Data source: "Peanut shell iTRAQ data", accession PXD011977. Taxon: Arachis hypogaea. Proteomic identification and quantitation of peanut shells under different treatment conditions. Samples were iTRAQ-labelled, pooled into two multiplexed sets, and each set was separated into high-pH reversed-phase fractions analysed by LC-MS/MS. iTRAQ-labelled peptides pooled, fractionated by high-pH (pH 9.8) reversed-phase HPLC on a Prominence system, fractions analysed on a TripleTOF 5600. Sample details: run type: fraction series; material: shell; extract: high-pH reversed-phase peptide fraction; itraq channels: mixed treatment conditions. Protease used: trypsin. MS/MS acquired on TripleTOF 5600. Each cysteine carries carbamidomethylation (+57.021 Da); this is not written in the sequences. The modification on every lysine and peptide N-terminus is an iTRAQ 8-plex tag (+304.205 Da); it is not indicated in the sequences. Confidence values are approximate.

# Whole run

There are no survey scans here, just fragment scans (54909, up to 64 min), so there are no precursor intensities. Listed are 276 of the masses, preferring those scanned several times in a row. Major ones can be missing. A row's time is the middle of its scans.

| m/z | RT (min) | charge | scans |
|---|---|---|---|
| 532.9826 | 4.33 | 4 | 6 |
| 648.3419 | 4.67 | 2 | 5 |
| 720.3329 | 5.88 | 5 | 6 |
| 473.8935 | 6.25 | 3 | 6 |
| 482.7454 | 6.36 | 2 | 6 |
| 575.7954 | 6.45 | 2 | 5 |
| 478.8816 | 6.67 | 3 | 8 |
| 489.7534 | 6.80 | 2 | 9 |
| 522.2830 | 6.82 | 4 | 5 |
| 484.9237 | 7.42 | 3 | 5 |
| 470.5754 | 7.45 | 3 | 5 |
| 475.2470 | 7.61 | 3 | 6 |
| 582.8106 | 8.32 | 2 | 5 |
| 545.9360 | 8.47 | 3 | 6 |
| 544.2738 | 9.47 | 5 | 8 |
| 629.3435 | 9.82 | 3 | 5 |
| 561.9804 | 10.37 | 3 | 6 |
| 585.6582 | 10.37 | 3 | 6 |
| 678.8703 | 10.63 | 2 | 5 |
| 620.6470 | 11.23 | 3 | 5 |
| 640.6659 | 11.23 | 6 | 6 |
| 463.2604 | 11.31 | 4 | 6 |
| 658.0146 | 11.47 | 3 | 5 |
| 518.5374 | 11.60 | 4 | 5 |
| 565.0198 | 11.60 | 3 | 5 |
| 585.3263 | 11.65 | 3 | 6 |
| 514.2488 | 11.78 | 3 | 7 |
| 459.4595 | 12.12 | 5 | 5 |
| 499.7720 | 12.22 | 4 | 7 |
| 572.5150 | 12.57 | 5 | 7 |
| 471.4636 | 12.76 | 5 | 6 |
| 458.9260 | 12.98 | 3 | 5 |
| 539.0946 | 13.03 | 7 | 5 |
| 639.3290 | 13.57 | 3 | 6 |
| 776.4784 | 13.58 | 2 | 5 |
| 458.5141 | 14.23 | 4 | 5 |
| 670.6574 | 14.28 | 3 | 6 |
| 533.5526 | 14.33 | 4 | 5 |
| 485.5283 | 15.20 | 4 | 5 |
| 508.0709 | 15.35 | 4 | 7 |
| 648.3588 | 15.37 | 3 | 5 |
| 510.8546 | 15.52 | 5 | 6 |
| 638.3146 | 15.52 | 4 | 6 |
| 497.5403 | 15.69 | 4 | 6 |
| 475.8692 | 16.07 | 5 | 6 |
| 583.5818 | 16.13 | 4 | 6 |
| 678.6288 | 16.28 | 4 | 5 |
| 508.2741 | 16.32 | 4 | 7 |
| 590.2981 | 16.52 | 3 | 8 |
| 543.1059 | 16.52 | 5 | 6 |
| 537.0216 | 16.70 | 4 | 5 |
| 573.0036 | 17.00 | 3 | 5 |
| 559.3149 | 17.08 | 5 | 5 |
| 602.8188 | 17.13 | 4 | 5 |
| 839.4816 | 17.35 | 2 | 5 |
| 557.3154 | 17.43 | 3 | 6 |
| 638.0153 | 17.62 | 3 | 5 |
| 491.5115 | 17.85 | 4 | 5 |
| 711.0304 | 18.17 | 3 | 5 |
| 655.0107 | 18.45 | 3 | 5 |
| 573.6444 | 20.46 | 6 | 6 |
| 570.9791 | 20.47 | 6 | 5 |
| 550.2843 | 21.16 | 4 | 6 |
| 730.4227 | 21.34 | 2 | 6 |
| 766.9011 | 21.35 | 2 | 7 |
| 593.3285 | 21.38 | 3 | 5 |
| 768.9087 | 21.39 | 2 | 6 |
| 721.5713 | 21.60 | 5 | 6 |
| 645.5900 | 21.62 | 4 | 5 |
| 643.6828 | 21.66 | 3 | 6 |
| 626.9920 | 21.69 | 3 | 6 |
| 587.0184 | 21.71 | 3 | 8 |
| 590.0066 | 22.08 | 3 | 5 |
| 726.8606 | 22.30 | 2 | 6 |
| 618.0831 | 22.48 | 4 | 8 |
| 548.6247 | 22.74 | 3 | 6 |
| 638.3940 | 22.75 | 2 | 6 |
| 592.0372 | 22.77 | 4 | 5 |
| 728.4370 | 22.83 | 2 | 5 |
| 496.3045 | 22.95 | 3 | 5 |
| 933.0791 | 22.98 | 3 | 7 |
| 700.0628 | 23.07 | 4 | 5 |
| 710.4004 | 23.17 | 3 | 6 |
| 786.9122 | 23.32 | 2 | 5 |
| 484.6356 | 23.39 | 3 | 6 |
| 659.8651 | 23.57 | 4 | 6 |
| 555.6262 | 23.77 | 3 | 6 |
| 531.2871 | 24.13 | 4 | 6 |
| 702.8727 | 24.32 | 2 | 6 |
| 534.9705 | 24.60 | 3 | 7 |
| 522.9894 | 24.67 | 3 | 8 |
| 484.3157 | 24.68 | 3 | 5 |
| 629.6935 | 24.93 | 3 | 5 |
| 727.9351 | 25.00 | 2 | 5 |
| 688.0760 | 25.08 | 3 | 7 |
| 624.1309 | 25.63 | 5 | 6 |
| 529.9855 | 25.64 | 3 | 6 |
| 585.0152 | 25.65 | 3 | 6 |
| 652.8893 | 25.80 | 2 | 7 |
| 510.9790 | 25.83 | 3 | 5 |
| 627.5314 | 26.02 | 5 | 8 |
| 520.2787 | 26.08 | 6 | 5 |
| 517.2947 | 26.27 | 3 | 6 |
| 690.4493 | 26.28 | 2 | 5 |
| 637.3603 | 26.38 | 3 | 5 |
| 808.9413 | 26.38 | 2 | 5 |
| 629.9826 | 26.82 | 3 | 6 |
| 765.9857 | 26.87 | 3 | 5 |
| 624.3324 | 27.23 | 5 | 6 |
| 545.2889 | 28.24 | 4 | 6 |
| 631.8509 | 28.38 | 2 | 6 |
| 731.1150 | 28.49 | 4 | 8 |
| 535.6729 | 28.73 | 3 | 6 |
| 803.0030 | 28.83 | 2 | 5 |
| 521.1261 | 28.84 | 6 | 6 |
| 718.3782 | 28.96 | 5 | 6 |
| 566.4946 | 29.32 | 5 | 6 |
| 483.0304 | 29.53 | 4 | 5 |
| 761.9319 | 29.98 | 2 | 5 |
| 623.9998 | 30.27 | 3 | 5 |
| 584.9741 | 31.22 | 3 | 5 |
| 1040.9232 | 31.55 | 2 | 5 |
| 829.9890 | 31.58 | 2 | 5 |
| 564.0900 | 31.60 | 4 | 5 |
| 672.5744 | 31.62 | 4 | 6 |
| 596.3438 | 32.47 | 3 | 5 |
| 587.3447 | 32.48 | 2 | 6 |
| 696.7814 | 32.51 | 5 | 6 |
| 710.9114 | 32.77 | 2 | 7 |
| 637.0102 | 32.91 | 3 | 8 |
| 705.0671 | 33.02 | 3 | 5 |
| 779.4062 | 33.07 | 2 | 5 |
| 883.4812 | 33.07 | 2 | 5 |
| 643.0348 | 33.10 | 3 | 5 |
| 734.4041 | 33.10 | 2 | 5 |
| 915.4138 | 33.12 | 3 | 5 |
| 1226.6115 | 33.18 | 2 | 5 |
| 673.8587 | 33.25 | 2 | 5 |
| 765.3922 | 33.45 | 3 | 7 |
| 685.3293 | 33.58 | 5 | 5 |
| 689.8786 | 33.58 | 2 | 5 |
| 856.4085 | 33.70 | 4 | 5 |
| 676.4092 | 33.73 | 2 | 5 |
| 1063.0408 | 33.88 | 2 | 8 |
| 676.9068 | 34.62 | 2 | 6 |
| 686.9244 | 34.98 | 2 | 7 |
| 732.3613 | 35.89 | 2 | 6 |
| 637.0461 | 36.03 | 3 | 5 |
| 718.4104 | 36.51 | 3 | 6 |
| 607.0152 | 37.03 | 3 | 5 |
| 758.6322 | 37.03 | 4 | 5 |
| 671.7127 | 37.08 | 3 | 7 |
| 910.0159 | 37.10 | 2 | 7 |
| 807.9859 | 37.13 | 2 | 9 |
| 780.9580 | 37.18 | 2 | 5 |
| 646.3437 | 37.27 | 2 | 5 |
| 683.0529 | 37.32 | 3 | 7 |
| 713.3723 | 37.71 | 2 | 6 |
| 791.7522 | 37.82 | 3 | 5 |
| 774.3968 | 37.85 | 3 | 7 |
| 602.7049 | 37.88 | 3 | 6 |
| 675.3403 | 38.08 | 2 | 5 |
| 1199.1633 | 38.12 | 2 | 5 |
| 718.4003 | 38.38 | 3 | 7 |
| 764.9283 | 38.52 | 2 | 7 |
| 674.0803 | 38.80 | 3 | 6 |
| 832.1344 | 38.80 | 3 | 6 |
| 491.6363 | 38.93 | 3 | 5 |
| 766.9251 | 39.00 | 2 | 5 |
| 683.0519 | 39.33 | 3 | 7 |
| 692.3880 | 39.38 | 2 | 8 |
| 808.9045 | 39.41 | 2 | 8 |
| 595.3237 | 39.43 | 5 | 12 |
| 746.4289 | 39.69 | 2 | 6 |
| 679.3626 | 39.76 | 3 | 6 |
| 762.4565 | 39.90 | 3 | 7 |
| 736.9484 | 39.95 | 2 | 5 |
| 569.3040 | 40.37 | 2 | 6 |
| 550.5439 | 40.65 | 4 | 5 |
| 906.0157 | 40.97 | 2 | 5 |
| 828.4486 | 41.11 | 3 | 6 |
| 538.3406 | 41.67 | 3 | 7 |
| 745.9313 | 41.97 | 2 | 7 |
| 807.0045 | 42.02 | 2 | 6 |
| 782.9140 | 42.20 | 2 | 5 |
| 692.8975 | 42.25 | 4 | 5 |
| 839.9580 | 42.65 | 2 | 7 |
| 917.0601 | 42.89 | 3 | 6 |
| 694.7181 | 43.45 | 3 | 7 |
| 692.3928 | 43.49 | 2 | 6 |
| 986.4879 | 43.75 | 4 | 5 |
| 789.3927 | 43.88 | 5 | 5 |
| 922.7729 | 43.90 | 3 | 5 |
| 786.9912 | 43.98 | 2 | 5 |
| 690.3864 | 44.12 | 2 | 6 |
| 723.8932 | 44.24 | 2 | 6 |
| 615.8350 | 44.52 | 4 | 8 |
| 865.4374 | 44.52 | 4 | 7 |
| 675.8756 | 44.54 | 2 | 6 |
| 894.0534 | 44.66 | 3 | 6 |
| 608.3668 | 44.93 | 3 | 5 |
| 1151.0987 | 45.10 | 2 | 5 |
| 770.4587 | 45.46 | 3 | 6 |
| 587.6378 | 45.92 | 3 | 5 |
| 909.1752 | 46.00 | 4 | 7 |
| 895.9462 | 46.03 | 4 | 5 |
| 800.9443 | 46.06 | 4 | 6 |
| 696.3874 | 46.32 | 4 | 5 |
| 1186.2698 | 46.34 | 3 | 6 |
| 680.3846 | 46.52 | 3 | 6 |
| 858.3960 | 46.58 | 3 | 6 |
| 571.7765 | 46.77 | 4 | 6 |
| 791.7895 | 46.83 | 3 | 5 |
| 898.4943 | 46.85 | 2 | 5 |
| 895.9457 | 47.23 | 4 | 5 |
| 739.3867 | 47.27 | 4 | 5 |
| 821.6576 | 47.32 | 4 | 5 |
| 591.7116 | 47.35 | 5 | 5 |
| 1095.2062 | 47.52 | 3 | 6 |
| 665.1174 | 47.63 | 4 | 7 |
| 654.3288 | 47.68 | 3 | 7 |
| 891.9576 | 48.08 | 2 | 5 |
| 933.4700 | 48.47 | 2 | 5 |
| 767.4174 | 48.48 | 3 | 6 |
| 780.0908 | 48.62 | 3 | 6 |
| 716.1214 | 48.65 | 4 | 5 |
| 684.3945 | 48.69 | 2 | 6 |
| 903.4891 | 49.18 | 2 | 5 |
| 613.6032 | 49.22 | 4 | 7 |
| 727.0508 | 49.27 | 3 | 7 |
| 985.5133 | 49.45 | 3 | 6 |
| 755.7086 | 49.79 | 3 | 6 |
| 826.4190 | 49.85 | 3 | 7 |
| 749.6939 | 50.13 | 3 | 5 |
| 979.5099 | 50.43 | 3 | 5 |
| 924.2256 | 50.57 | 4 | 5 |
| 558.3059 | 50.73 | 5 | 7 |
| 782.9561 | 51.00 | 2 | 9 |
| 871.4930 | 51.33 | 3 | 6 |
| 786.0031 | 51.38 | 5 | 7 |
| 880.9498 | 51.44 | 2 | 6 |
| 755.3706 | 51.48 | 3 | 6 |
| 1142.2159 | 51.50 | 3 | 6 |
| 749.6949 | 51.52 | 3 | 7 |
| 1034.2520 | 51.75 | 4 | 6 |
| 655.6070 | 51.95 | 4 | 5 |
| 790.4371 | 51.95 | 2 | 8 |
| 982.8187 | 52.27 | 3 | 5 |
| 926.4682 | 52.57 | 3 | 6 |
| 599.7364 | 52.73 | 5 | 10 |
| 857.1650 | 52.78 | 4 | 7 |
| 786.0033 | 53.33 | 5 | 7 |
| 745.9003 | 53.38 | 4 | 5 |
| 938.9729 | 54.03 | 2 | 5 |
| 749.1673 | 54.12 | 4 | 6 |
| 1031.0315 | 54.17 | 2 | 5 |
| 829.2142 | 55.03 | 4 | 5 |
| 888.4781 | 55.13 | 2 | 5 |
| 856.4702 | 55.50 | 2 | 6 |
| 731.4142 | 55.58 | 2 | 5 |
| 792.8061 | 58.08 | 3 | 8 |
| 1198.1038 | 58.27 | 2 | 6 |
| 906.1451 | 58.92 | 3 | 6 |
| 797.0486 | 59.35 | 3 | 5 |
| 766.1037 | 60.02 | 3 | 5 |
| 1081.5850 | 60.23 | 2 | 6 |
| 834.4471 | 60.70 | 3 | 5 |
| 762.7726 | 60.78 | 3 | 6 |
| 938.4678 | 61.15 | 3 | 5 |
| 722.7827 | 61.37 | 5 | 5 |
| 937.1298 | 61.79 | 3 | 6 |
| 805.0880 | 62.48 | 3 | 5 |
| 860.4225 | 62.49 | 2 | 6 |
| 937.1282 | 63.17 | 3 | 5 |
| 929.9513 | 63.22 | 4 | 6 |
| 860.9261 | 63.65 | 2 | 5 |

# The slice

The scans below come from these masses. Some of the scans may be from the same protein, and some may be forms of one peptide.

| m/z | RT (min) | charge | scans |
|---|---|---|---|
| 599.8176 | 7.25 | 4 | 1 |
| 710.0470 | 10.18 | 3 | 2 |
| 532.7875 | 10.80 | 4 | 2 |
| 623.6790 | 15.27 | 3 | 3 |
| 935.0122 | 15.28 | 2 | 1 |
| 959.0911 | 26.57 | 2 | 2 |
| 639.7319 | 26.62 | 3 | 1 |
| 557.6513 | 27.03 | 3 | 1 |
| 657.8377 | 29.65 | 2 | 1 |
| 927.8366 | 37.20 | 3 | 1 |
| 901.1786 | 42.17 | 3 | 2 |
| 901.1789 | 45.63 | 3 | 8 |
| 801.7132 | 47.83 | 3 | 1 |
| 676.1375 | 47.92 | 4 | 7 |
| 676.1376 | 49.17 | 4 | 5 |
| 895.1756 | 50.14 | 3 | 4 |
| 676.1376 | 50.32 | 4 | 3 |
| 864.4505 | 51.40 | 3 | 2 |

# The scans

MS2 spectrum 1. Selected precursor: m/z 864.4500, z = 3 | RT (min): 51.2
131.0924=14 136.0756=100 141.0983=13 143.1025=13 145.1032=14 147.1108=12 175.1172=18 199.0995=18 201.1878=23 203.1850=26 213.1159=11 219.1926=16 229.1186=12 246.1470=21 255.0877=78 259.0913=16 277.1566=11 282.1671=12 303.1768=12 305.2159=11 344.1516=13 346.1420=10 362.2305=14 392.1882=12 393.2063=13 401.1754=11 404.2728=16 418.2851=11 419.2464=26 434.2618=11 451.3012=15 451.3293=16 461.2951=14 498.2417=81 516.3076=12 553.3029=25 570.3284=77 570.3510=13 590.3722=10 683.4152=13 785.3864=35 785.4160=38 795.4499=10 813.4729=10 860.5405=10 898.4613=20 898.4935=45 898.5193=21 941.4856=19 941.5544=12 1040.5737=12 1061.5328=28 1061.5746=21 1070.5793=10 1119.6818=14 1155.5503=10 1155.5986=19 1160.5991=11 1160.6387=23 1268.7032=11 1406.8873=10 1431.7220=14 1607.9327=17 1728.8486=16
Fragment annotation:
  175.12 y1 +R
  303.18 y2 +Q
  570.33 y5 +PGI
  683.42 y6 +I
  1040.57 y9 +VEE
  1155.60 y10 +D
  1268.70 y11 +L
  1431.72 y12 +Y
  362.23 b1 +G
  516.31 b3 +GP
  785.42 b6 +PGD
  898.49 b7 +L
  1061.57 b8 +Y
  1160.64 b9 +V
  553.30 y5-NH3
  277.16 y5-NH3^2+
  795.45 y7-NH3
  136.08 Imm-Y
Sequence: GGPPGDLYVYLDVEEIPGIQR (prob. 99%)
Protein: Chaperone protein DnaJ (Ahy_A07g037400, A0A445CIN8)

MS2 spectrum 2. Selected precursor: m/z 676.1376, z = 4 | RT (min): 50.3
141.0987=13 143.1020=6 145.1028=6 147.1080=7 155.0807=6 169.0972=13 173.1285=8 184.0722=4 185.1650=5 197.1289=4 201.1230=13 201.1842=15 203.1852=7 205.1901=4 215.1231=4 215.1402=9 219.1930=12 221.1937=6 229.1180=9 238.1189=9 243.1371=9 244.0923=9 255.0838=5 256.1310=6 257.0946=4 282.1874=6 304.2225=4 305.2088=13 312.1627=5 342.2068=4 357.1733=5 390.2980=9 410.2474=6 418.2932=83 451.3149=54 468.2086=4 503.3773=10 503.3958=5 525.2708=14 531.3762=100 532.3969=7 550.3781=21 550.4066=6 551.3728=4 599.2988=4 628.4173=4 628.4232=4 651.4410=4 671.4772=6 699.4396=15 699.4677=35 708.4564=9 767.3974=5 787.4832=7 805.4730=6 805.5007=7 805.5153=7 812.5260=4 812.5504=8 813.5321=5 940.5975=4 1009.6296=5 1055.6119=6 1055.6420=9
Fragment annotation:
  451.31 y1 +K
  550.38 y2 +V
  651.44 y3 +T
  708.46 y4 +G
  805.52 y5 +P
  418.29 b1 +L
  531.38 b2 +I
  628.42 b3 +P
  699.47 b4 +A
  812.55 b5 +I
  940.60 b6 +Q
  1055.64 b7 +N[Deamidated]
  787.48 y5-H2O
  390.30 a1
  503.38 a2
  155.08 internal GP
  169.10 internal PA
  173.13 internal TV-CO
  201.12 internal TV
  229.12 internal N[Deamidated]I
  244.09 internal QN[Deamidated]
  357.17 internal IQN[Deamidated]
  305.21 whole tag
Sequence: LIPAIQN[Deamidated]IEIVEGSGGPGTVK (prob. 60%) or LIPAIQSIEIVEGNGGPGTVK via the M+1 peak (prob. 30%)
More than one sequence is compatible with the scan.
Protein: a variant or close relative of Ara h 8 allergen isoform (Ahy_Scaffold6g108211, B0YIU5), if the peptide is right

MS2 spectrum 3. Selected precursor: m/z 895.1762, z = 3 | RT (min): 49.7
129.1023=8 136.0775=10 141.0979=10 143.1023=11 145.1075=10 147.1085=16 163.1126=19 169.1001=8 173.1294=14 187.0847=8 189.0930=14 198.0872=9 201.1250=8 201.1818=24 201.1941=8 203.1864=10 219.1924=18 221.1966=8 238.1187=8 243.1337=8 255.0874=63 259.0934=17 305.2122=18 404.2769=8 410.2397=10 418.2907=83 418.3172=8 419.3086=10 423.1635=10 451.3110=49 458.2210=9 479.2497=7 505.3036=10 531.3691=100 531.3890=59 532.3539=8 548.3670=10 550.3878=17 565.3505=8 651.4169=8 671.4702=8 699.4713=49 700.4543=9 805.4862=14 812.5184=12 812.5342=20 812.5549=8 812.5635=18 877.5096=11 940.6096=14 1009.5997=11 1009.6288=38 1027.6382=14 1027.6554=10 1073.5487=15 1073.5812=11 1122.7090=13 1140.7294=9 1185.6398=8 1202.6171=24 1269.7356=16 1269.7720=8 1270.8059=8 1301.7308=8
Fragment annotation:
  451.31 y1 +K
  550.39 y2 +V
  1073.58 y9
  1202.62 y10 +E
  418.29 b1 +L
  531.39 b2 +I
  699.47 b4 +PA
  812.55 b5 +I
  940.61 b6 +Q
  1027.64 b7 +S
  1140.73 b8 +I
  1269.77 b9 +E
  1009.63 b7-H2O
  1122.71 b8-H2O
  671.47 a4
  410.24 internal PAIQ
  458.22 internal QSIE
  305.21 whole tag
Sequence: LIPAIQSIEIVEGN[Ammonia-loss]GGPGTVK (prob. 65%)
Protein: Ara h 8 allergen isoform (Ahy_Scaffold6g108211, B0YIU5), if the peptide is right

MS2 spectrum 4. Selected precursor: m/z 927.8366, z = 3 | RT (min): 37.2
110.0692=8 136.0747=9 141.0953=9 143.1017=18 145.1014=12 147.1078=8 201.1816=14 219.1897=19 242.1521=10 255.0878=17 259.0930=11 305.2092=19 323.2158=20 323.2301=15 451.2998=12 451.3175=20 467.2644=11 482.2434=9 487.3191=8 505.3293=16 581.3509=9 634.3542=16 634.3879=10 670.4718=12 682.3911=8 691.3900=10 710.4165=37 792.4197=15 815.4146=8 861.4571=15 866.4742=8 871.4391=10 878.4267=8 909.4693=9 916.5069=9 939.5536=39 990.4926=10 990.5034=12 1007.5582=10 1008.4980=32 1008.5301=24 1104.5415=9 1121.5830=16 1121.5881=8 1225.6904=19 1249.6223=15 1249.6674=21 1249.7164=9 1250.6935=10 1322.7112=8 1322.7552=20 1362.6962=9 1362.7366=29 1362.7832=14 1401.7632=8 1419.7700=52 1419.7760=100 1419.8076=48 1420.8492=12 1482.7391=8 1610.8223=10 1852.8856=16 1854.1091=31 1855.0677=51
Fragment annotation:
  670.47 y6
  939.55 y9 +PGD
  1225.69 y12 +GTQ
  1322.76 y13 +P
  1419.81 y14 +P
  505.33 b2 +TV
  691.39 b4 +EG
  1008.53 b7 +TSE
  1121.59 b8 +L
  1249.67 b9 +Q
  1362.74 b10 +I
  1401.76 y14-H2O
  487.32 b2-H2O
  861.46 b6-H2O
  990.50 b7-H2O
Sequence: TVEGTSELQIPPGTQPGDVLVLAR (prob. 90%)
Protein: Chaperone protein DnaJ (Ahy_A07g037400, A0A445CIN8)

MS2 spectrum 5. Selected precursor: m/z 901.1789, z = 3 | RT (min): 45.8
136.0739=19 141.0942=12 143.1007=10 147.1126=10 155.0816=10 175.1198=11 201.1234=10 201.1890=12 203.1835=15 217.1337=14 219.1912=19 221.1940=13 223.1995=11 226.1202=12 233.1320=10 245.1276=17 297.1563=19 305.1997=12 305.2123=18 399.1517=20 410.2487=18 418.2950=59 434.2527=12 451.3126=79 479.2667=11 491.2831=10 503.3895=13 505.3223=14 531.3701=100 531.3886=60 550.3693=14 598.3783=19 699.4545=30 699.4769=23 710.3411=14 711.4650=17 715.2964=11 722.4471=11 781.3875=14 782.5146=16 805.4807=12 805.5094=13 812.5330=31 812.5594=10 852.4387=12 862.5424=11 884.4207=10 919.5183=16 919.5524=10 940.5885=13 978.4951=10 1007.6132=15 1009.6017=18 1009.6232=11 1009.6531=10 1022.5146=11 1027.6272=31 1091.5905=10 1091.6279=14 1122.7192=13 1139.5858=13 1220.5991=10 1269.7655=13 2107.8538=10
Fragment annotation:
  451.31 y1 +K
  805.51 y5
  862.54 y6 +G
  919.55 y7 +G
  1091.59 y9 +GN[Deamidated]
  418.30 b1 +L
  531.39 b2 +I
  699.48 b4 +PA
  812.56 b5 +I
  1027.63 b7 +QS
  1269.77 b9 +IE
  1009.62 b7-H2O
  1122.72 b8-H2O
  503.39 a2
  305.21 whole tag
Sequence: LIPAIQSIEIVEGN[Deamidated]GGPGTVK (prob. 95%)
Protein: Ara h 8 allergen isoform (Ahy_Scaffold6g108211, B0YIU5)

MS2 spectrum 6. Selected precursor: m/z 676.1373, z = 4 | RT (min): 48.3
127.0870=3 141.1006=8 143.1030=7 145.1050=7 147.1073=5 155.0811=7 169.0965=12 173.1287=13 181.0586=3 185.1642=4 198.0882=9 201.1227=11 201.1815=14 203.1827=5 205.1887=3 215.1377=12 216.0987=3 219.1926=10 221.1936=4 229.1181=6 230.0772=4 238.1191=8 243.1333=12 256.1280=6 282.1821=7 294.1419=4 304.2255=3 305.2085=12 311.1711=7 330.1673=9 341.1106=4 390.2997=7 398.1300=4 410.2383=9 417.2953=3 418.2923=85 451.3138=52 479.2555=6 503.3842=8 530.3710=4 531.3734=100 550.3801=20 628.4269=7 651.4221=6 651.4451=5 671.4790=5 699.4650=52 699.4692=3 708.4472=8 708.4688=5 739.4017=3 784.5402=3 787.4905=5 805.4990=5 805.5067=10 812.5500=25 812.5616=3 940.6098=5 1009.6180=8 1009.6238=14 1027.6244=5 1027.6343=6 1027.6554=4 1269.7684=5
Same neutral mass as scan 5, in a different charge state, but 3 min later. Shared peaks include scan 5's b1, b4, b5, b9, y1 and y5.
Fragment annotation:
  451.31 y1 +K
  550.38 y2 +V
  651.45 y3 +T
  708.45 y4 +G
  805.51 y5 +P
  418.29 b1 +L
  531.37 b2 +I
  628.43 b3 +P
  699.47 b4 +A
  812.55 b5 +I
  940.61 b6 +Q
  1027.66 b7 +S
  1269.77 b9 +IE
  787.49 y5-H2O
  1009.62 b7-H2O
  390.30 a1
  503.38 a2
  127.09 internal GP-CO
  141.10 internal PA-CO
  155.08 internal GP
  169.10 internal PA
  173.13 internal SI-CO
  198.09 internal QS-H2O
  201.12 internal SI
  215.14 internal IE-CO
  216.10 internal QS
  229.12 internal VE
  230.08 internal GN[Deamidated]G
  238.12 internal PGT-H2O
  243.13 internal IE
  256.13 internal PGT
  282.18 internal IPA
  410.24 internal PAIQ
  305.21 whole tag
Sequence: LIPAIQSIEIVEGN[Deamidated]GGPGTVK (prob. 85%) or LIPAIQSIEIVEGNGGPGTVK via the M+1 peak (prob. 5%)
Deamidation and a 13C precursor both add about 1 Da.
Protein: Ara h 8 allergen isoform (Ahy_Scaffold6g108211, B0YIU5)

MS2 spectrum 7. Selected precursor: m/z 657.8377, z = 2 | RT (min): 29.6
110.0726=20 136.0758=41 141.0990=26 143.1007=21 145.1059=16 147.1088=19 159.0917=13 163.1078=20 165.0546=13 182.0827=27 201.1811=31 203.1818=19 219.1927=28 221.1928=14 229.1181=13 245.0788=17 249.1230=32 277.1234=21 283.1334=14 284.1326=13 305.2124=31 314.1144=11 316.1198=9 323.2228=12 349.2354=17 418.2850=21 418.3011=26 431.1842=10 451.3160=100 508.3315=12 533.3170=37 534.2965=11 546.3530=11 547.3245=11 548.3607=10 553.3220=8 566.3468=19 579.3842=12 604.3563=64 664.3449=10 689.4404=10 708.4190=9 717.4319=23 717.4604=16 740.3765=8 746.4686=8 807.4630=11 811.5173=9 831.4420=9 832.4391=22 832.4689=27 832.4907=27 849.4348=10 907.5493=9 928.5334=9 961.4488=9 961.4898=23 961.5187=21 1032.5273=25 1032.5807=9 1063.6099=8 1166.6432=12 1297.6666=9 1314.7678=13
Fragment annotation:
  182.08 y1 +Y
  283.13 y2 +T
  418.30 b1 +I
  533.32 b2 +D
  604.36 b3 +A
  717.43 b4 +I
  832.47 b5 +D
  961.52 b6 +E
  136.08 Imm-Y
  305.21 whole tag
Sequence: IDAIDEATY (prob. 99%)
Protein: Ara h 8 allergen isoform (Ahy_Scaffold6g108211, B0YIU5)

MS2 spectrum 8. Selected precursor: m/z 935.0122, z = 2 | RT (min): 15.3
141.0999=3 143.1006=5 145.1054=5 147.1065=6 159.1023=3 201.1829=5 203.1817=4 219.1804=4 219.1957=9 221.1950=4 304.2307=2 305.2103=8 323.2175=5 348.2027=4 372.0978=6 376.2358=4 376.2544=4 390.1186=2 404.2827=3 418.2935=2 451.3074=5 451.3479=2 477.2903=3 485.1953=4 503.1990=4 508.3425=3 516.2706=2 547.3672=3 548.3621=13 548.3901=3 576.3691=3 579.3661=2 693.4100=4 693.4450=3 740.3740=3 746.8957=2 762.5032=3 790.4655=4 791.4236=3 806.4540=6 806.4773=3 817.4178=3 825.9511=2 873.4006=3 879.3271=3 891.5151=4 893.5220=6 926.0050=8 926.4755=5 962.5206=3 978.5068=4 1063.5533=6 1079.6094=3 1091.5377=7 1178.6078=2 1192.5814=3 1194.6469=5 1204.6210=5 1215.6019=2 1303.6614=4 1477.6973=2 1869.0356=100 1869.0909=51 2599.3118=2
Fragment annotation: nothing assigned
Sequence: unassigned

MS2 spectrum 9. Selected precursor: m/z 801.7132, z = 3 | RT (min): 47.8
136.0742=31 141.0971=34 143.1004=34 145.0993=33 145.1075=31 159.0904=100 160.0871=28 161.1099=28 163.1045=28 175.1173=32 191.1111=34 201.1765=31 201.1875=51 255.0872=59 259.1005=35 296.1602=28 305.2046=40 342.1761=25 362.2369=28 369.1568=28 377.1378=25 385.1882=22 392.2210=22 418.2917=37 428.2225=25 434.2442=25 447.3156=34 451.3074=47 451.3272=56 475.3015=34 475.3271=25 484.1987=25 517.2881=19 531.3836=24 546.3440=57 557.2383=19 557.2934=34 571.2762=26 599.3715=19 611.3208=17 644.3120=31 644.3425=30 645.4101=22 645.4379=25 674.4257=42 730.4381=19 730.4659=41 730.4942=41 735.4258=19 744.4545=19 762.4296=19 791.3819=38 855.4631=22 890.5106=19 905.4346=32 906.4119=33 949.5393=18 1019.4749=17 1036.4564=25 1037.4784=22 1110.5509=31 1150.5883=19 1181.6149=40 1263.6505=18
Fragment annotation:
  175.12 y1 +R
  644.31 y6
  791.38 y7 +F
  905.43 y8 +N
  1036.46 y9 +M
  362.24 b1 +G
  475.33 b2 +L
  674.43 b4 +AQ
  1181.61 b9
  890.51 b6-H2O
  447.32 a2
  159.09 Imm-W
Sequence: GLAQSFSDAWMNFSGPNNR (prob. 99%)
Protein: Uncharacterized protein (Ahy_B10g105706, A0A444X8N2)

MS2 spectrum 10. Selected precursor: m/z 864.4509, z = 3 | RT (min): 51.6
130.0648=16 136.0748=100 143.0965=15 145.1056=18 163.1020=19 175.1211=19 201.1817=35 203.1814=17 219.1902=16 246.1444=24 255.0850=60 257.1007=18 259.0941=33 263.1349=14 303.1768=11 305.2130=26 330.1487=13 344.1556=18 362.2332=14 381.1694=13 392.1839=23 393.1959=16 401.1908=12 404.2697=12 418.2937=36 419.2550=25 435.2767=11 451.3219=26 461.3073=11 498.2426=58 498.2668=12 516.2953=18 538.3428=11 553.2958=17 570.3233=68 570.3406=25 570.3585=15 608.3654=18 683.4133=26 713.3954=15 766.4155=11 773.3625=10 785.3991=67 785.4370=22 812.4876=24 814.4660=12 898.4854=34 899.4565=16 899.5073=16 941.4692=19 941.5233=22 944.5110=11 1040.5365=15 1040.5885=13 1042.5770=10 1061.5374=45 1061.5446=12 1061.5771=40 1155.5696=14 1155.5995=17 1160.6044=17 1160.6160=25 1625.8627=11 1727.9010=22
The same precursor as scan 1 and at about the same time. The peaks in common include scan 1's b7, b9, y1, y2, y5, y6, y9 and y10.
Fragment annotation:
  175.12 y1 +R
  303.18 y2 +Q
  570.34 y5 +PGI
  683.41 y6 +I
  941.52 y8 +EE
  1040.59 y9 +V
  1155.60 y10 +D
  362.23 b1 +G
  419.26 b2 +G
  785.40 b6
  898.49 b7 +L
  1061.54 b8 +Y
  1160.62 b9 +V
  392.18 internal DLY
  136.07 Imm-Y
  305.21 whole tag
Sequence: GGPPGDLYVYLDVEEIPGIQR (prob. 99%)
Protein: Chaperone protein DnaJ (Ahy_A07g037400, A0A445CIN8)

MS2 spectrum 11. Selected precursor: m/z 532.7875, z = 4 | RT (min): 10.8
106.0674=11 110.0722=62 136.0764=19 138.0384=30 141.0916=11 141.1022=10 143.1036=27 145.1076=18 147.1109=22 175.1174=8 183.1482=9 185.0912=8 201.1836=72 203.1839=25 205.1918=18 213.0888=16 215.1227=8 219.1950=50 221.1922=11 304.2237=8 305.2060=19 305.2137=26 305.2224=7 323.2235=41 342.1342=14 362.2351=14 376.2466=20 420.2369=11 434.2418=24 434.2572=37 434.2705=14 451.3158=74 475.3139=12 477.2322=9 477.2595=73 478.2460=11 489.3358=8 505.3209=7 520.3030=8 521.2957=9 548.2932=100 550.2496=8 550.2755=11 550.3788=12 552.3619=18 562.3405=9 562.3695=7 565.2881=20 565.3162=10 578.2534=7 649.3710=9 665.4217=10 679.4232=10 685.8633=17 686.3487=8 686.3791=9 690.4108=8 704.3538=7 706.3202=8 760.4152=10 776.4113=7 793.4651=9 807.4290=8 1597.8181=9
Fragment annotation:
  451.32 y1 +K
  550.38 y2 +V
  665.42 y3 +D
  793.47 y4 +Q
  685.86 y9^2+
  362.24 b1 +G
  477.26 b2 +D
  548.29 b3 +A
  520.30 a3
  578.25 internal PDEVH
  110.07 Imm-H
  305.21 whole tag
Sequence: GDAPLPDEVHQDVK (prob. 99%)
Protein: Ara h 8 allergen isoform (Ahy_Scaffold6g108211, B0YIU5)

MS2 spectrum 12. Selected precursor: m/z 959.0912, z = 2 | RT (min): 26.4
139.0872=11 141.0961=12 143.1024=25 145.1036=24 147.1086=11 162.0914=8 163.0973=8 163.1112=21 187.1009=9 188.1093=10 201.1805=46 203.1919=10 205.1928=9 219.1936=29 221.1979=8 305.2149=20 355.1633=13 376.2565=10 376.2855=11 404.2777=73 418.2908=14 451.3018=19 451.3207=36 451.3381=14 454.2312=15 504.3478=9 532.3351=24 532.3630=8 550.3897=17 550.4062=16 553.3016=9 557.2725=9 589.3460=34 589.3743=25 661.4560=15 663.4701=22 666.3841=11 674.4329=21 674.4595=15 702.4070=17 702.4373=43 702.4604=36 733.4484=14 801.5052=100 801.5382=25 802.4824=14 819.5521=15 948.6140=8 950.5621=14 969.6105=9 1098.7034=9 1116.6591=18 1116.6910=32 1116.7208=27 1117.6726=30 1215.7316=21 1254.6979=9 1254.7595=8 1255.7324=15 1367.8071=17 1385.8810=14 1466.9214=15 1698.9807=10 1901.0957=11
Fragment annotation:
  451.32 y1 +K
  550.39 y2 +V
  663.47 y3 +I
  819.55 y5 +GV
  948.61 y6 +E
  1116.69 y8 +PA
  1385.88 y11 +GIV
  404.28 b1 +V
  532.34 b2 +Q
  702.44 b4 +GI
  801.51 b5 +V
  969.61 b7 +PA
  1254.76 b10 +EGV
  1367.81 b11 +I
  1098.70 y8-H2O
  376.29 a1
  504.35 a2
  355.16 internal PAEG
  454.23 internal PAEGV
  305.21 whole tag
Sequence: VQGIVPAEGVIVK (prob. 99%)
Protein: DUF6817 domain-containing protein (Ahy_A02g005025, A0A445E5H2)

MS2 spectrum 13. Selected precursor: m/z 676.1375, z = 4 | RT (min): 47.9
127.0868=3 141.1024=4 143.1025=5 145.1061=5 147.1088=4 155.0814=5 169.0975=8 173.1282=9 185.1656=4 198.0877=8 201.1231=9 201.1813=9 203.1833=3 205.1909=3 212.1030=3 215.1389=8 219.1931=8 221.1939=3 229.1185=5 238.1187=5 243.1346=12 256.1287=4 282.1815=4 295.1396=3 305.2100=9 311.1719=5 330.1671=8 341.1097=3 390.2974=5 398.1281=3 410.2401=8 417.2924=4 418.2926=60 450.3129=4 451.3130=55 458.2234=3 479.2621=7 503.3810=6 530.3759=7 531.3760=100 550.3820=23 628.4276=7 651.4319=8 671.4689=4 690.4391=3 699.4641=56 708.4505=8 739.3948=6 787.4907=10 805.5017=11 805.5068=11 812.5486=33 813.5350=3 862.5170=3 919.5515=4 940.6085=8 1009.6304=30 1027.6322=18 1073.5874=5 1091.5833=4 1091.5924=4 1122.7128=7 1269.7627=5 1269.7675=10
Same precursor as scan 6 and at about the same time. Shared peaks include scan 6's b6, b7, b9, y1, y2, y3, y4 and y5.
Fragment annotation:
  451.31 y1 +K
  550.38 y2 +V
  651.43 y3 +T
  708.45 y4 +G
  805.51 y5 +P
  862.52 y6 +G
  919.55 y7 +G
  1091.59 y9 +GN[Deamidated]
  418.29 b1 +L
  531.38 b2 +I
  628.43 b3 +P
  699.46 b4 +A
  812.55 b5 +I
  940.61 b6 +Q
  1027.63 b7 +S
  1269.77 b9 +IE
  690.44 y4-H2O
  787.49 y5-H2O
  1073.59 y9-H2O
  1009.63 b7-H2O
  1122.71 b8-H2O
  390.30 a1
  503.38 a2
  671.47 a4
  127.09 internal GP-CO
  141.10 internal PA-CO
  155.08 internal GP
  169.10 internal PA
  173.13 internal SI-CO
  201.12 internal SI
  212.10 internal GGP
  229.12 internal VE
  238.12 internal PGT-H2O
  256.13 internal PGT
  282.18 internal IPA
  458.22 internal QSIE
  305.21 whole tag
Sequence: LIPAIQSIEIVEGN[Deamidated]GGPGTVK (prob. 95%)
Protein: Ara h 8 allergen isoform (Ahy_Scaffold6g108211, B0YIU5)

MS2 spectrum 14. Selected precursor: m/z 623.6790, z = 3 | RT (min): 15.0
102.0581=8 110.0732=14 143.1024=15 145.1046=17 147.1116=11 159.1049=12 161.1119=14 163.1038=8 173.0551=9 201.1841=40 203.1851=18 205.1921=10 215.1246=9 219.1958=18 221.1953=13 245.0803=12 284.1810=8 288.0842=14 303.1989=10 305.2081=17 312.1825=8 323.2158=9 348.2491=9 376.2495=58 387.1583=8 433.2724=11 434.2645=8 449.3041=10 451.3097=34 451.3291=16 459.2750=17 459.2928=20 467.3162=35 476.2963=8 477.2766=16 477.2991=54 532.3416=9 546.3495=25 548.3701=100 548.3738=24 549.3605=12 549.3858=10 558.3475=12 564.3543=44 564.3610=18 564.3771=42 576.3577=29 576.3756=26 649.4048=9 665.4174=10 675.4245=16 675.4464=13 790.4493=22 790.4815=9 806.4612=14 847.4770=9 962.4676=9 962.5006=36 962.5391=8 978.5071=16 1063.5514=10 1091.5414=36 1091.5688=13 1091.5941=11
Fragment annotation:
  451.31 y1 +K
  564.36 y2 +P[Oxidation]
  665.42 y3 +T
  376.25 b1 +A
  477.30 b2 +T
  576.36 b3 +V
  675.42 b4 +V
  790.45 b5 +D
  847.48 b6 +G
  962.50 b7 +D
  1091.54 b8 +E
  546.35 y2-H2O
  459.29 b2-H2O
  558.35 b3-H2O
  348.25 a1
  449.30 a2
  548.37 a3
  1063.55 a8
  305.21 whole tag
Sequence: ATVVDGDELTP[Oxidation]K (prob. 85%)
Protein: Ara h 8 allergen isoform (Ahy_Scaffold6g108211, B0YIU5)

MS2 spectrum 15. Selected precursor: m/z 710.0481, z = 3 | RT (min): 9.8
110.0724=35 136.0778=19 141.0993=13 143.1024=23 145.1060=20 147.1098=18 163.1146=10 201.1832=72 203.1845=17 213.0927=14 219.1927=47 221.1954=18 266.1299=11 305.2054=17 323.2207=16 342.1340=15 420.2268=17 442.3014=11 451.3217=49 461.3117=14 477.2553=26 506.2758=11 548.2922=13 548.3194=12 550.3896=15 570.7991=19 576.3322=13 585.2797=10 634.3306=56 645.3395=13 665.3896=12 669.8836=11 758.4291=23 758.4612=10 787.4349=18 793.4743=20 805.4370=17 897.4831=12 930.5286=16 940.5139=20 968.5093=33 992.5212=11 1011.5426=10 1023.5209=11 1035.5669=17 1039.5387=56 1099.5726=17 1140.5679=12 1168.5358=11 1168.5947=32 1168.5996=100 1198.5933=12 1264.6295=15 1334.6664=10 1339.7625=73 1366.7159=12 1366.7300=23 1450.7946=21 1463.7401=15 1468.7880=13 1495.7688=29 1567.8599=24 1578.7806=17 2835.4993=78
Same neutral mass as scan 11, at another charge. The peaks in common include that scan's b2, b3, y1, y2 and y4.
Fragment annotation:
  451.32 y1 +K
  550.39 y2 +V
  793.47 y4 +QD
  930.53 y5 +H
  477.26 b2 +GD
  548.29 b3 +A
  645.34 b4 +P
  758.43 b5 +L
  1099.57 b8 +PDE
  1463.74 b11 +VHQ
  1578.78 b12 +D
  110.07 Imm-H
Sequence: GDAPLPDEVHQDVK (prob. 99%)
Protein: Ara h 8 allergen isoform (Ahy_Scaffold6g108211, B0YIU5)

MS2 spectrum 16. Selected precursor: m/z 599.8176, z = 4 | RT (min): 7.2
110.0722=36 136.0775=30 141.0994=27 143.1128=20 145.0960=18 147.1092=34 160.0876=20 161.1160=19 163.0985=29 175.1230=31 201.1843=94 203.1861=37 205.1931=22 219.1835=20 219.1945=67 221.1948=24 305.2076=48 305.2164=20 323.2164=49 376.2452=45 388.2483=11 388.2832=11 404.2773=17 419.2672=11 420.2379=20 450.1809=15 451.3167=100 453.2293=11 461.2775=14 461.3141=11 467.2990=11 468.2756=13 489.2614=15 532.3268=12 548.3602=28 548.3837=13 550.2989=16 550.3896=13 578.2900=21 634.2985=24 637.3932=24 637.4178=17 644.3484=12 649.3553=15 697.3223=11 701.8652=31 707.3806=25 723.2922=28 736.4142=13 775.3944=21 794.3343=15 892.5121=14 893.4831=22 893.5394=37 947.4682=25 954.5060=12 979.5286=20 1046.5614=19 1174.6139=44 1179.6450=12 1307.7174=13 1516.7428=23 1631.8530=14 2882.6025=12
Fragment annotation:
  451.32 y1 +K
  550.39 y2 +V
  637.42 y3 +S
  947.47 b5
  1046.56 b6 +V
  1174.61 b7 +Q
  644.35 b8^2+ +L
  701.87 b9^2+ +D
  1516.74 b10 +N
  489.26 y6-NH3^2+
Sequence: NNREEVQLDNNESVK (prob. 99%)
Protein: Uncharacterized protein (Ahy_B10g105706, A0A444X8N2)

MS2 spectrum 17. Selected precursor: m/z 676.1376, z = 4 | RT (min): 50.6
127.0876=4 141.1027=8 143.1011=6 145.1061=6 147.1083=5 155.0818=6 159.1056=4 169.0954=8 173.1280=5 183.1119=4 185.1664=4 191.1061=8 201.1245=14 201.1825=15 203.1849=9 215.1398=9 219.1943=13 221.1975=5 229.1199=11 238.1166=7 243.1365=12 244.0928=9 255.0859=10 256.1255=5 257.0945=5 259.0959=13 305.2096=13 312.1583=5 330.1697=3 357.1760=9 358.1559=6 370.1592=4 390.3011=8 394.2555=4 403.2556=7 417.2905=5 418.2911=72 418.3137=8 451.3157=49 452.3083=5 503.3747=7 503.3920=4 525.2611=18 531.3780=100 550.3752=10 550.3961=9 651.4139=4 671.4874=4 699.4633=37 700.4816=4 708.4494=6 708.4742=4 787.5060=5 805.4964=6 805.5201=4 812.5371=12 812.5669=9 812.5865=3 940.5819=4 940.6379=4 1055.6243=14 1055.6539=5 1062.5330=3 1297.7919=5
Fragment annotation:
  451.32 y1 +K
  550.40 y2 +V
  708.45 y4 +GT
  805.52 y5 +P
  403.26 y5^2+
  418.29 b1 +L
  531.38 b2 +I
  699.46 b4 +PA
  812.57 b5 +I
  1055.65 b7 +QN[Deamidated]
  1297.79 b9 +IE
  787.51 y5-H2O
  394.26 y5-H2O^2+
  390.30 a1
  503.39 a2
  127.09 internal GP-CO
  141.10 internal PA-CO
  155.08 internal GP
  169.10 internal PA
  173.13 internal TV-CO
  183.11 internal TV-H2O
  201.12 internal TV
  238.12 internal PGT-H2O
  244.09 internal QN[Deamidated]
  256.13 internal PGT
  357.18 internal IQN[Deamidated]
  358.16 internal N[Deamidated]IE
  525.26 internal PAIQN[Deamidated]
  305.21 whole tag
Sequence: LIPAIQN[Deamidated]IEIVEGSGGPGTVK (prob. 80%) or LIPAIQ[Deamidated]NIEIVEGSGGPGTVK (prob. 15%)
These differ only in where the modification sits.
Protein: a variant or close relative of Ara h 8 allergen isoform (Ahy_Scaffold6g108211, B0YIU5)

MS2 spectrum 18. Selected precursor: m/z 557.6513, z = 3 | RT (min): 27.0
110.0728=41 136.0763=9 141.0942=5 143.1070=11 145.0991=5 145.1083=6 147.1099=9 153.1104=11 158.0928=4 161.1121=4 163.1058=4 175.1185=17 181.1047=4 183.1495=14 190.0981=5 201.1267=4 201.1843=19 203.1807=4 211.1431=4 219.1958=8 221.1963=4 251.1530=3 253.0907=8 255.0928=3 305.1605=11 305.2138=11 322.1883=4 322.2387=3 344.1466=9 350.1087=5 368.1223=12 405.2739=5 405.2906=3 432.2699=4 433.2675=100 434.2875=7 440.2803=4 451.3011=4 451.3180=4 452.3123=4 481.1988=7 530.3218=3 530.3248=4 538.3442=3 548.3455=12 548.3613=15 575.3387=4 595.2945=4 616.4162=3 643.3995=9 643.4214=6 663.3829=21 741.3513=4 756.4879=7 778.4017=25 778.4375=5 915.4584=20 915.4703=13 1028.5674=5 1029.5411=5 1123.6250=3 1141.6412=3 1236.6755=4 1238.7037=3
Fragment annotation:
  175.12 y1 +R
  322.19 y2 +F
  548.36 y4 +LL
  663.38 y5 +D
  778.40 y6 +D
  915.47 y7 +H
  1028.57 y8 +I
  1141.64 y9 +L
  1238.70 y10 +P
  433.27 b1 +Q
  530.32 b2 +P
  643.40 b3 +L
  756.49 b4 +I
  1123.63 b7 +HDD
  1236.68 b8 +L
  158.09 y1-NH3
  305.16 y2-NH3
  405.27 a1
  183.15 internal PL-CO
  211.14 internal PL
  251.15 internal IH
  344.15 internal DDL
  368.12 internal HDD
  110.07 Imm-H
  305.21 whole tag
Sequence: QPLIHDDLLFR (prob. 99%)
Protein: DUF6817 domain-containing protein (Ahy_A02g005025, A0A445E5H2)

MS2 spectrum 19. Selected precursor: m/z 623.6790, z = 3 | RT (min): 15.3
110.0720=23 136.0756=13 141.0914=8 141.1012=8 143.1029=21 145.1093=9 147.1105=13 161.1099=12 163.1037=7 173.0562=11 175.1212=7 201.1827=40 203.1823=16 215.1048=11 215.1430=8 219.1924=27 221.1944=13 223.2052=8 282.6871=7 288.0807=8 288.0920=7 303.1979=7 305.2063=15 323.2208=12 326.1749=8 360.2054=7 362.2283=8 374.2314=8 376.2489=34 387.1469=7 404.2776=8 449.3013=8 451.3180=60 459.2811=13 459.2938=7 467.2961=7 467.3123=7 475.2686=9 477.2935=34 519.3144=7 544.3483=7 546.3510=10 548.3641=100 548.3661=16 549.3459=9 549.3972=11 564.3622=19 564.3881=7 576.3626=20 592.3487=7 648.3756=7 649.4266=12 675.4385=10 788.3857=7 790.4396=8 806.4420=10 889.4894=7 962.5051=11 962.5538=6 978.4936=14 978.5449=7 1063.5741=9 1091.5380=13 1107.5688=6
The same precursor as scan 14 and at about the same time. Shared peaks include scan 14's b1, b2, b3, b4, b7, b8, y1 and y2.
Fragment annotation:
  451.32 y1 +K
  564.36 y2 +P[Oxidation]
  282.69 y2^2+
  376.25 b1 +A
  477.29 b2 +T
  576.36 b3 +V
  675.44 b4 +V
  962.51 b7 +DGD
  1091.54 b8 +E
  546.35 y2-H2O
  648.38 y3-NH3
  459.28 b2-H2O
  449.30 a2
  548.37 a3
  288.08 internal DGD
  387.15 internal VDGD
Sequence: ATVVDGDELTP[Oxidation]K (prob. 75%)
Protein: Ara h 8 allergen isoform (Ahy_Scaffold6g108211, B0YIU5), if the peptide is right

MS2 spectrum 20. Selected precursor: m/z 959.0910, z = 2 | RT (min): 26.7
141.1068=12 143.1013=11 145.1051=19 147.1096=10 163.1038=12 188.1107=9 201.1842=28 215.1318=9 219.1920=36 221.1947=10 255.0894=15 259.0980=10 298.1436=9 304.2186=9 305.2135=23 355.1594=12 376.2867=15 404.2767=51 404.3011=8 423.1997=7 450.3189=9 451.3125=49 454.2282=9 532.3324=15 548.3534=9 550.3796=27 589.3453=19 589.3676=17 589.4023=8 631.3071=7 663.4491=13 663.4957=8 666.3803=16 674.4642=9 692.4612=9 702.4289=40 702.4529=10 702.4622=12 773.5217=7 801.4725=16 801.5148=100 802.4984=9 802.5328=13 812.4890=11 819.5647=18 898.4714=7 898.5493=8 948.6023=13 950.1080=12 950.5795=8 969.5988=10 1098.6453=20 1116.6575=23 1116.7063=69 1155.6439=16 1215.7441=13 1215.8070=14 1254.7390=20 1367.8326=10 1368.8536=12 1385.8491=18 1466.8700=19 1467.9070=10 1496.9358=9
The same precursor as scan 12 and at about the same time. Recurring here: that scan's b7, b10, b11, y1, y2, y5, y6 and y8.
Fragment annotation:
  451.31 y1 +K
  550.38 y2 +V
  819.56 y5 +GVI
  948.60 y6 +E
  1116.71 y8 +PA
  1215.74 y9 +V
  1385.85 y11 +GI
  404.28 b1 +V
  532.33 b2 +Q
  589.37 b3 +G
  702.45 b4 +I
  801.51 b5 +V
  898.55 b6 +P
  969.60 b7 +A
  1098.65 b8 +E
  1254.74 b10 +GV
  1367.83 b11 +I
  1466.87 b12 +V
  802.53 y5-NH3
  1368.85 y11-NH3
  376.29 a1
  773.52 a5
  950.11 precursor-H2O^2+
  950.58 precursor-NH3^2+
  355.16 internal PAEG
  454.23 internal PAEGV
  305.21 whole tag
Sequence: VQGIVPAEGVIVK (prob. 99%)
Protein: DUF6817 domain-containing protein (Ahy_A02g005025, A0A445E5H2)

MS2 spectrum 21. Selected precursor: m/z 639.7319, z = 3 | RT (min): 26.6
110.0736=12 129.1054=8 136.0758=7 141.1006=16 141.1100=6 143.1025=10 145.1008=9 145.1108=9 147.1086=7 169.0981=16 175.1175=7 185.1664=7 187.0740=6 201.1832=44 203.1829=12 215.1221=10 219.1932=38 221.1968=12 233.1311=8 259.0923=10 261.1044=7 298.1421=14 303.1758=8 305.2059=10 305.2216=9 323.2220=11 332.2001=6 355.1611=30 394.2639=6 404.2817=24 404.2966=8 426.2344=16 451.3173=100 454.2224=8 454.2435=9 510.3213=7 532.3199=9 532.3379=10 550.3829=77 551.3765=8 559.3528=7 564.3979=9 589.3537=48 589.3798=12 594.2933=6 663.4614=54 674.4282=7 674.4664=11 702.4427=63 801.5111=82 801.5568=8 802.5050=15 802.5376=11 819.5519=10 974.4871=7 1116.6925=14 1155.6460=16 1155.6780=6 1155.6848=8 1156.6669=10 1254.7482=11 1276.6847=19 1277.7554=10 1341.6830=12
The same neutral mass as scan 12, in a different charge state and at about the same time. Shared peaks include that scan's b4, b5, b10, y1, y2, y3, y5 and y8.
Fragment annotation:
  451.32 y1 +K
  550.38 y2 +V
  663.46 y3 +I
  819.55 y5 +GV
  510.32 y7^2+ +AE
  1116.69 y8 +P
  404.28 b1 +V
  532.34 b2 +Q
  589.35 b3 +G
  702.44 b4 +I
  801.51 b5 +V
  1155.68 b9
  1254.75 b10 +V
  802.54 y5-NH3
  141.10 internal PA-CO
  169.10 internal PA
  355.16 internal PAEG
Sequence: VQGIVPAEGVIVK (prob. 99%)
Protein: DUF6817 domain-containing protein (Ahy_A02g005025, A0A445E5H2)

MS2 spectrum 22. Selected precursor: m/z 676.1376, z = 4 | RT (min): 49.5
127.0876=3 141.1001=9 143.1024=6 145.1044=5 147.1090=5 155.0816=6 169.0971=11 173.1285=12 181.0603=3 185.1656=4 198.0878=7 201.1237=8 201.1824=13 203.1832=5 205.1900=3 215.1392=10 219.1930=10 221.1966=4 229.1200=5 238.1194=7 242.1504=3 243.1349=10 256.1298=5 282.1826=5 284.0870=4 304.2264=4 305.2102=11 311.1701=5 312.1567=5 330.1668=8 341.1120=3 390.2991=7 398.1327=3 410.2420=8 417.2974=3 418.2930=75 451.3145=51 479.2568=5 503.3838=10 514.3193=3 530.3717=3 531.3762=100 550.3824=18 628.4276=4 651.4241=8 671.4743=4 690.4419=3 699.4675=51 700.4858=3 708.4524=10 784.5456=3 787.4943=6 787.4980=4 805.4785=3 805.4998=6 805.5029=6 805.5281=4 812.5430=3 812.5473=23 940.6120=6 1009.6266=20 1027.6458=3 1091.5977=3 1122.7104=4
Same precursor as scan 13, but 2 min later. Recurring here: that scan's b6, b7, y1, y2, y3, y4, y5 and y9.
Fragment annotation:
  451.31 y1 +K
  550.38 y2 +V
  651.42 y3 +T
  708.45 y4 +G
  805.50 y5 +P
  1091.60 y9
  418.29 b1 +L
  531.38 b2 +I
  628.43 b3 +P
  699.47 b4 +A
  812.55 b5 +I
  940.61 b6 +Q
  1027.65 b7 +S
  690.44 y4-H2O
  787.50 y5-H2O
  1009.63 b7-H2O
  1122.71 b8-H2O
  390.30 a1
  503.38 a2
  671.47 a4
  141.10 internal PA-CO
  155.08 internal GP
  169.10 internal PA
  173.13 internal SI-CO
  201.12 internal SI
  242.15 internal IQ
  305.21 whole tag
Sequence: LIPAIQSIEIVEGN[Deamidated]GGPGTVK (prob. 85%)
Protein: Ara h 8 allergen isoform (Ahy_Scaffold6g108211, B0YIU5)

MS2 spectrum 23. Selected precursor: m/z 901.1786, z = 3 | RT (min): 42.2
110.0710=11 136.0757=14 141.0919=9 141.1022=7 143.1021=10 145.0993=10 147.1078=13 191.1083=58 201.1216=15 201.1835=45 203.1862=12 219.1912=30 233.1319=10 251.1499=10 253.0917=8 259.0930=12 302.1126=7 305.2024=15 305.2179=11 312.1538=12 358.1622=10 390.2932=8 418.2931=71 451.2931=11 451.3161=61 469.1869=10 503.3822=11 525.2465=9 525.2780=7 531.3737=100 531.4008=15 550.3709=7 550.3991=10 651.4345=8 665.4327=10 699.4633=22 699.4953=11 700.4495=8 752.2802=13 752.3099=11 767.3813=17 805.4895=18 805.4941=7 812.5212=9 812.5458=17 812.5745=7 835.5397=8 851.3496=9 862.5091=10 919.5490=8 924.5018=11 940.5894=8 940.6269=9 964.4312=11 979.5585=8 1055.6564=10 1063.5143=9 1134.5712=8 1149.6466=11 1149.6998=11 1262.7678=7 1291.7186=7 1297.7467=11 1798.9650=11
Fragment annotation:
  451.32 y1 +K
  651.43 y3 +TV
  805.49 y5 +PG
  862.51 y6 +G
  919.55 y7 +G
  1291.72 y11
  418.29 b1 +L
  531.37 b2 +I
  699.46 b4 +PA
  812.55 b5 +I
  940.63 b6 +Q
  1055.66 b7 +N[Deamidated]
  1297.75 b9 +IE
  390.29 a1
  503.38 a2
Sequence: LIPAIQN[Deamidated]IEIVEGSGGPGTVK (prob. 75%) or LIPAIQ[Deamidated]NIEIVEGSGGPGTVK (prob. 15%)
These differ only in where the modification sits.
Protein: a variant or close relative of Ara h 8 allergen isoform (Ahy_Scaffold6g108211, B0YIU5)

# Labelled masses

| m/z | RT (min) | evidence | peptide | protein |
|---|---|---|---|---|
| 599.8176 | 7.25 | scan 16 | NNREEVQLDNNESVK | Uncharacterized protein (A0A444X8N2) |
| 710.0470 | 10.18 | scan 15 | GDAPLPDEVHQDVK | Ara h 8 allergen isoform (B0YIU5) |
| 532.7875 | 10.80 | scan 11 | GDAPLPDEVHQDVK | Ara h 8 allergen isoform (B0YIU5) |
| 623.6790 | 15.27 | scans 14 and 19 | ATVVDGDELTP[Oxidation]K | Ara h 8 allergen isoform (B0YIU5) |
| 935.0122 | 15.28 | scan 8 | unknown | - |
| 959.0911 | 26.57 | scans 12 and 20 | VQGIVPAEGVIVK | DUF6817 domain-containing protein (A0A445E5H2) |
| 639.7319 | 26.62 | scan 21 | VQGIVPAEGVIVK | DUF6817 domain-containing protein (A0A445E5H2) |
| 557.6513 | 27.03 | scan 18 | QPLIHDDLLFR | DUF6817 domain-containing protein (A0A445E5H2) |
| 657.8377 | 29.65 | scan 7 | IDAIDEATY | Ara h 8 allergen isoform (B0YIU5) |
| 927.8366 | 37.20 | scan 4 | TVEGTSELQIPPGTQPGDVLVLAR | Chaperone protein DnaJ (A0A445CIN8) |
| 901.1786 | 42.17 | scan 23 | LIPAIQN[Deamidated]IEIVEGSGGPGTVK (site uncertain) | a variant or close relative of Ara h 8 allergen isoform (B0YIU5) |
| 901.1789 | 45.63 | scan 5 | LIPAIQSIEIVEGN[Deamidated]GGPGTVK | Ara h 8 allergen isoform (B0YIU5) |
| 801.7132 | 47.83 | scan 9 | GLAQSFSDAWMNFSGPNNR | Uncharacterized protein (A0A444X8N2) |
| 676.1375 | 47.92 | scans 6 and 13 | LIPAIQSIEIVEGN[Deamidated]GGPGTVK | Ara h 8 allergen isoform (B0YIU5) |
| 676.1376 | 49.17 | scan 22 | LIPAIQSIEIVEGN[Deamidated]GGPGTVK | Ara h 8 allergen isoform (B0YIU5) |
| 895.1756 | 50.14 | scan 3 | LIPAIQSIEIVEGN[Ammonia-loss]GGPGTVK (uncertain) | Ara h 8 allergen isoform (B0YIU5), if the peptide is right |
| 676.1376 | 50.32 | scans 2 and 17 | LIPAIQN[Deamidated]IEIVEGSGGPGTVK (site uncertain) | a variant or close relative of Ara h 8 allergen isoform (B0YIU5) |
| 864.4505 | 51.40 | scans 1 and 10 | GGPPGDLYVYLDVEEIPGIQR | Chaperone protein DnaJ (A0A445CIN8) |

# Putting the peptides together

- Scans 1, 4 and 10: 2 peptides of Chaperone protein DnaJ (Ahy_A07g037400, A0A445CIN8). These scans cover residues 319-339 and 386-409 of its 521 residues.
- Scans 5, 6, 7, 11, 13, 14, 15, 17, 22 and 23: 5 peptides of Ara h 8 allergen isoform (Ahy_Scaffold6g108211, B0YIU5) or of its close relatives. Scans 2, 3 and 19 may belong here too.
- Scans 9 and 16: 2 peptides of Uncharacterized protein (Ahy_B10g105706, A0A444X8N2). These scans cover residues 219-237 and 246-260 of its 466 residues.
- Scans 12, 18, 20 and 21: 2 peptides of DUF6817 domain-containing protein (Ahy_A02g005025, A0A445E5H2). These scans cover residues 136-146 and 182-194 of its 433 residues.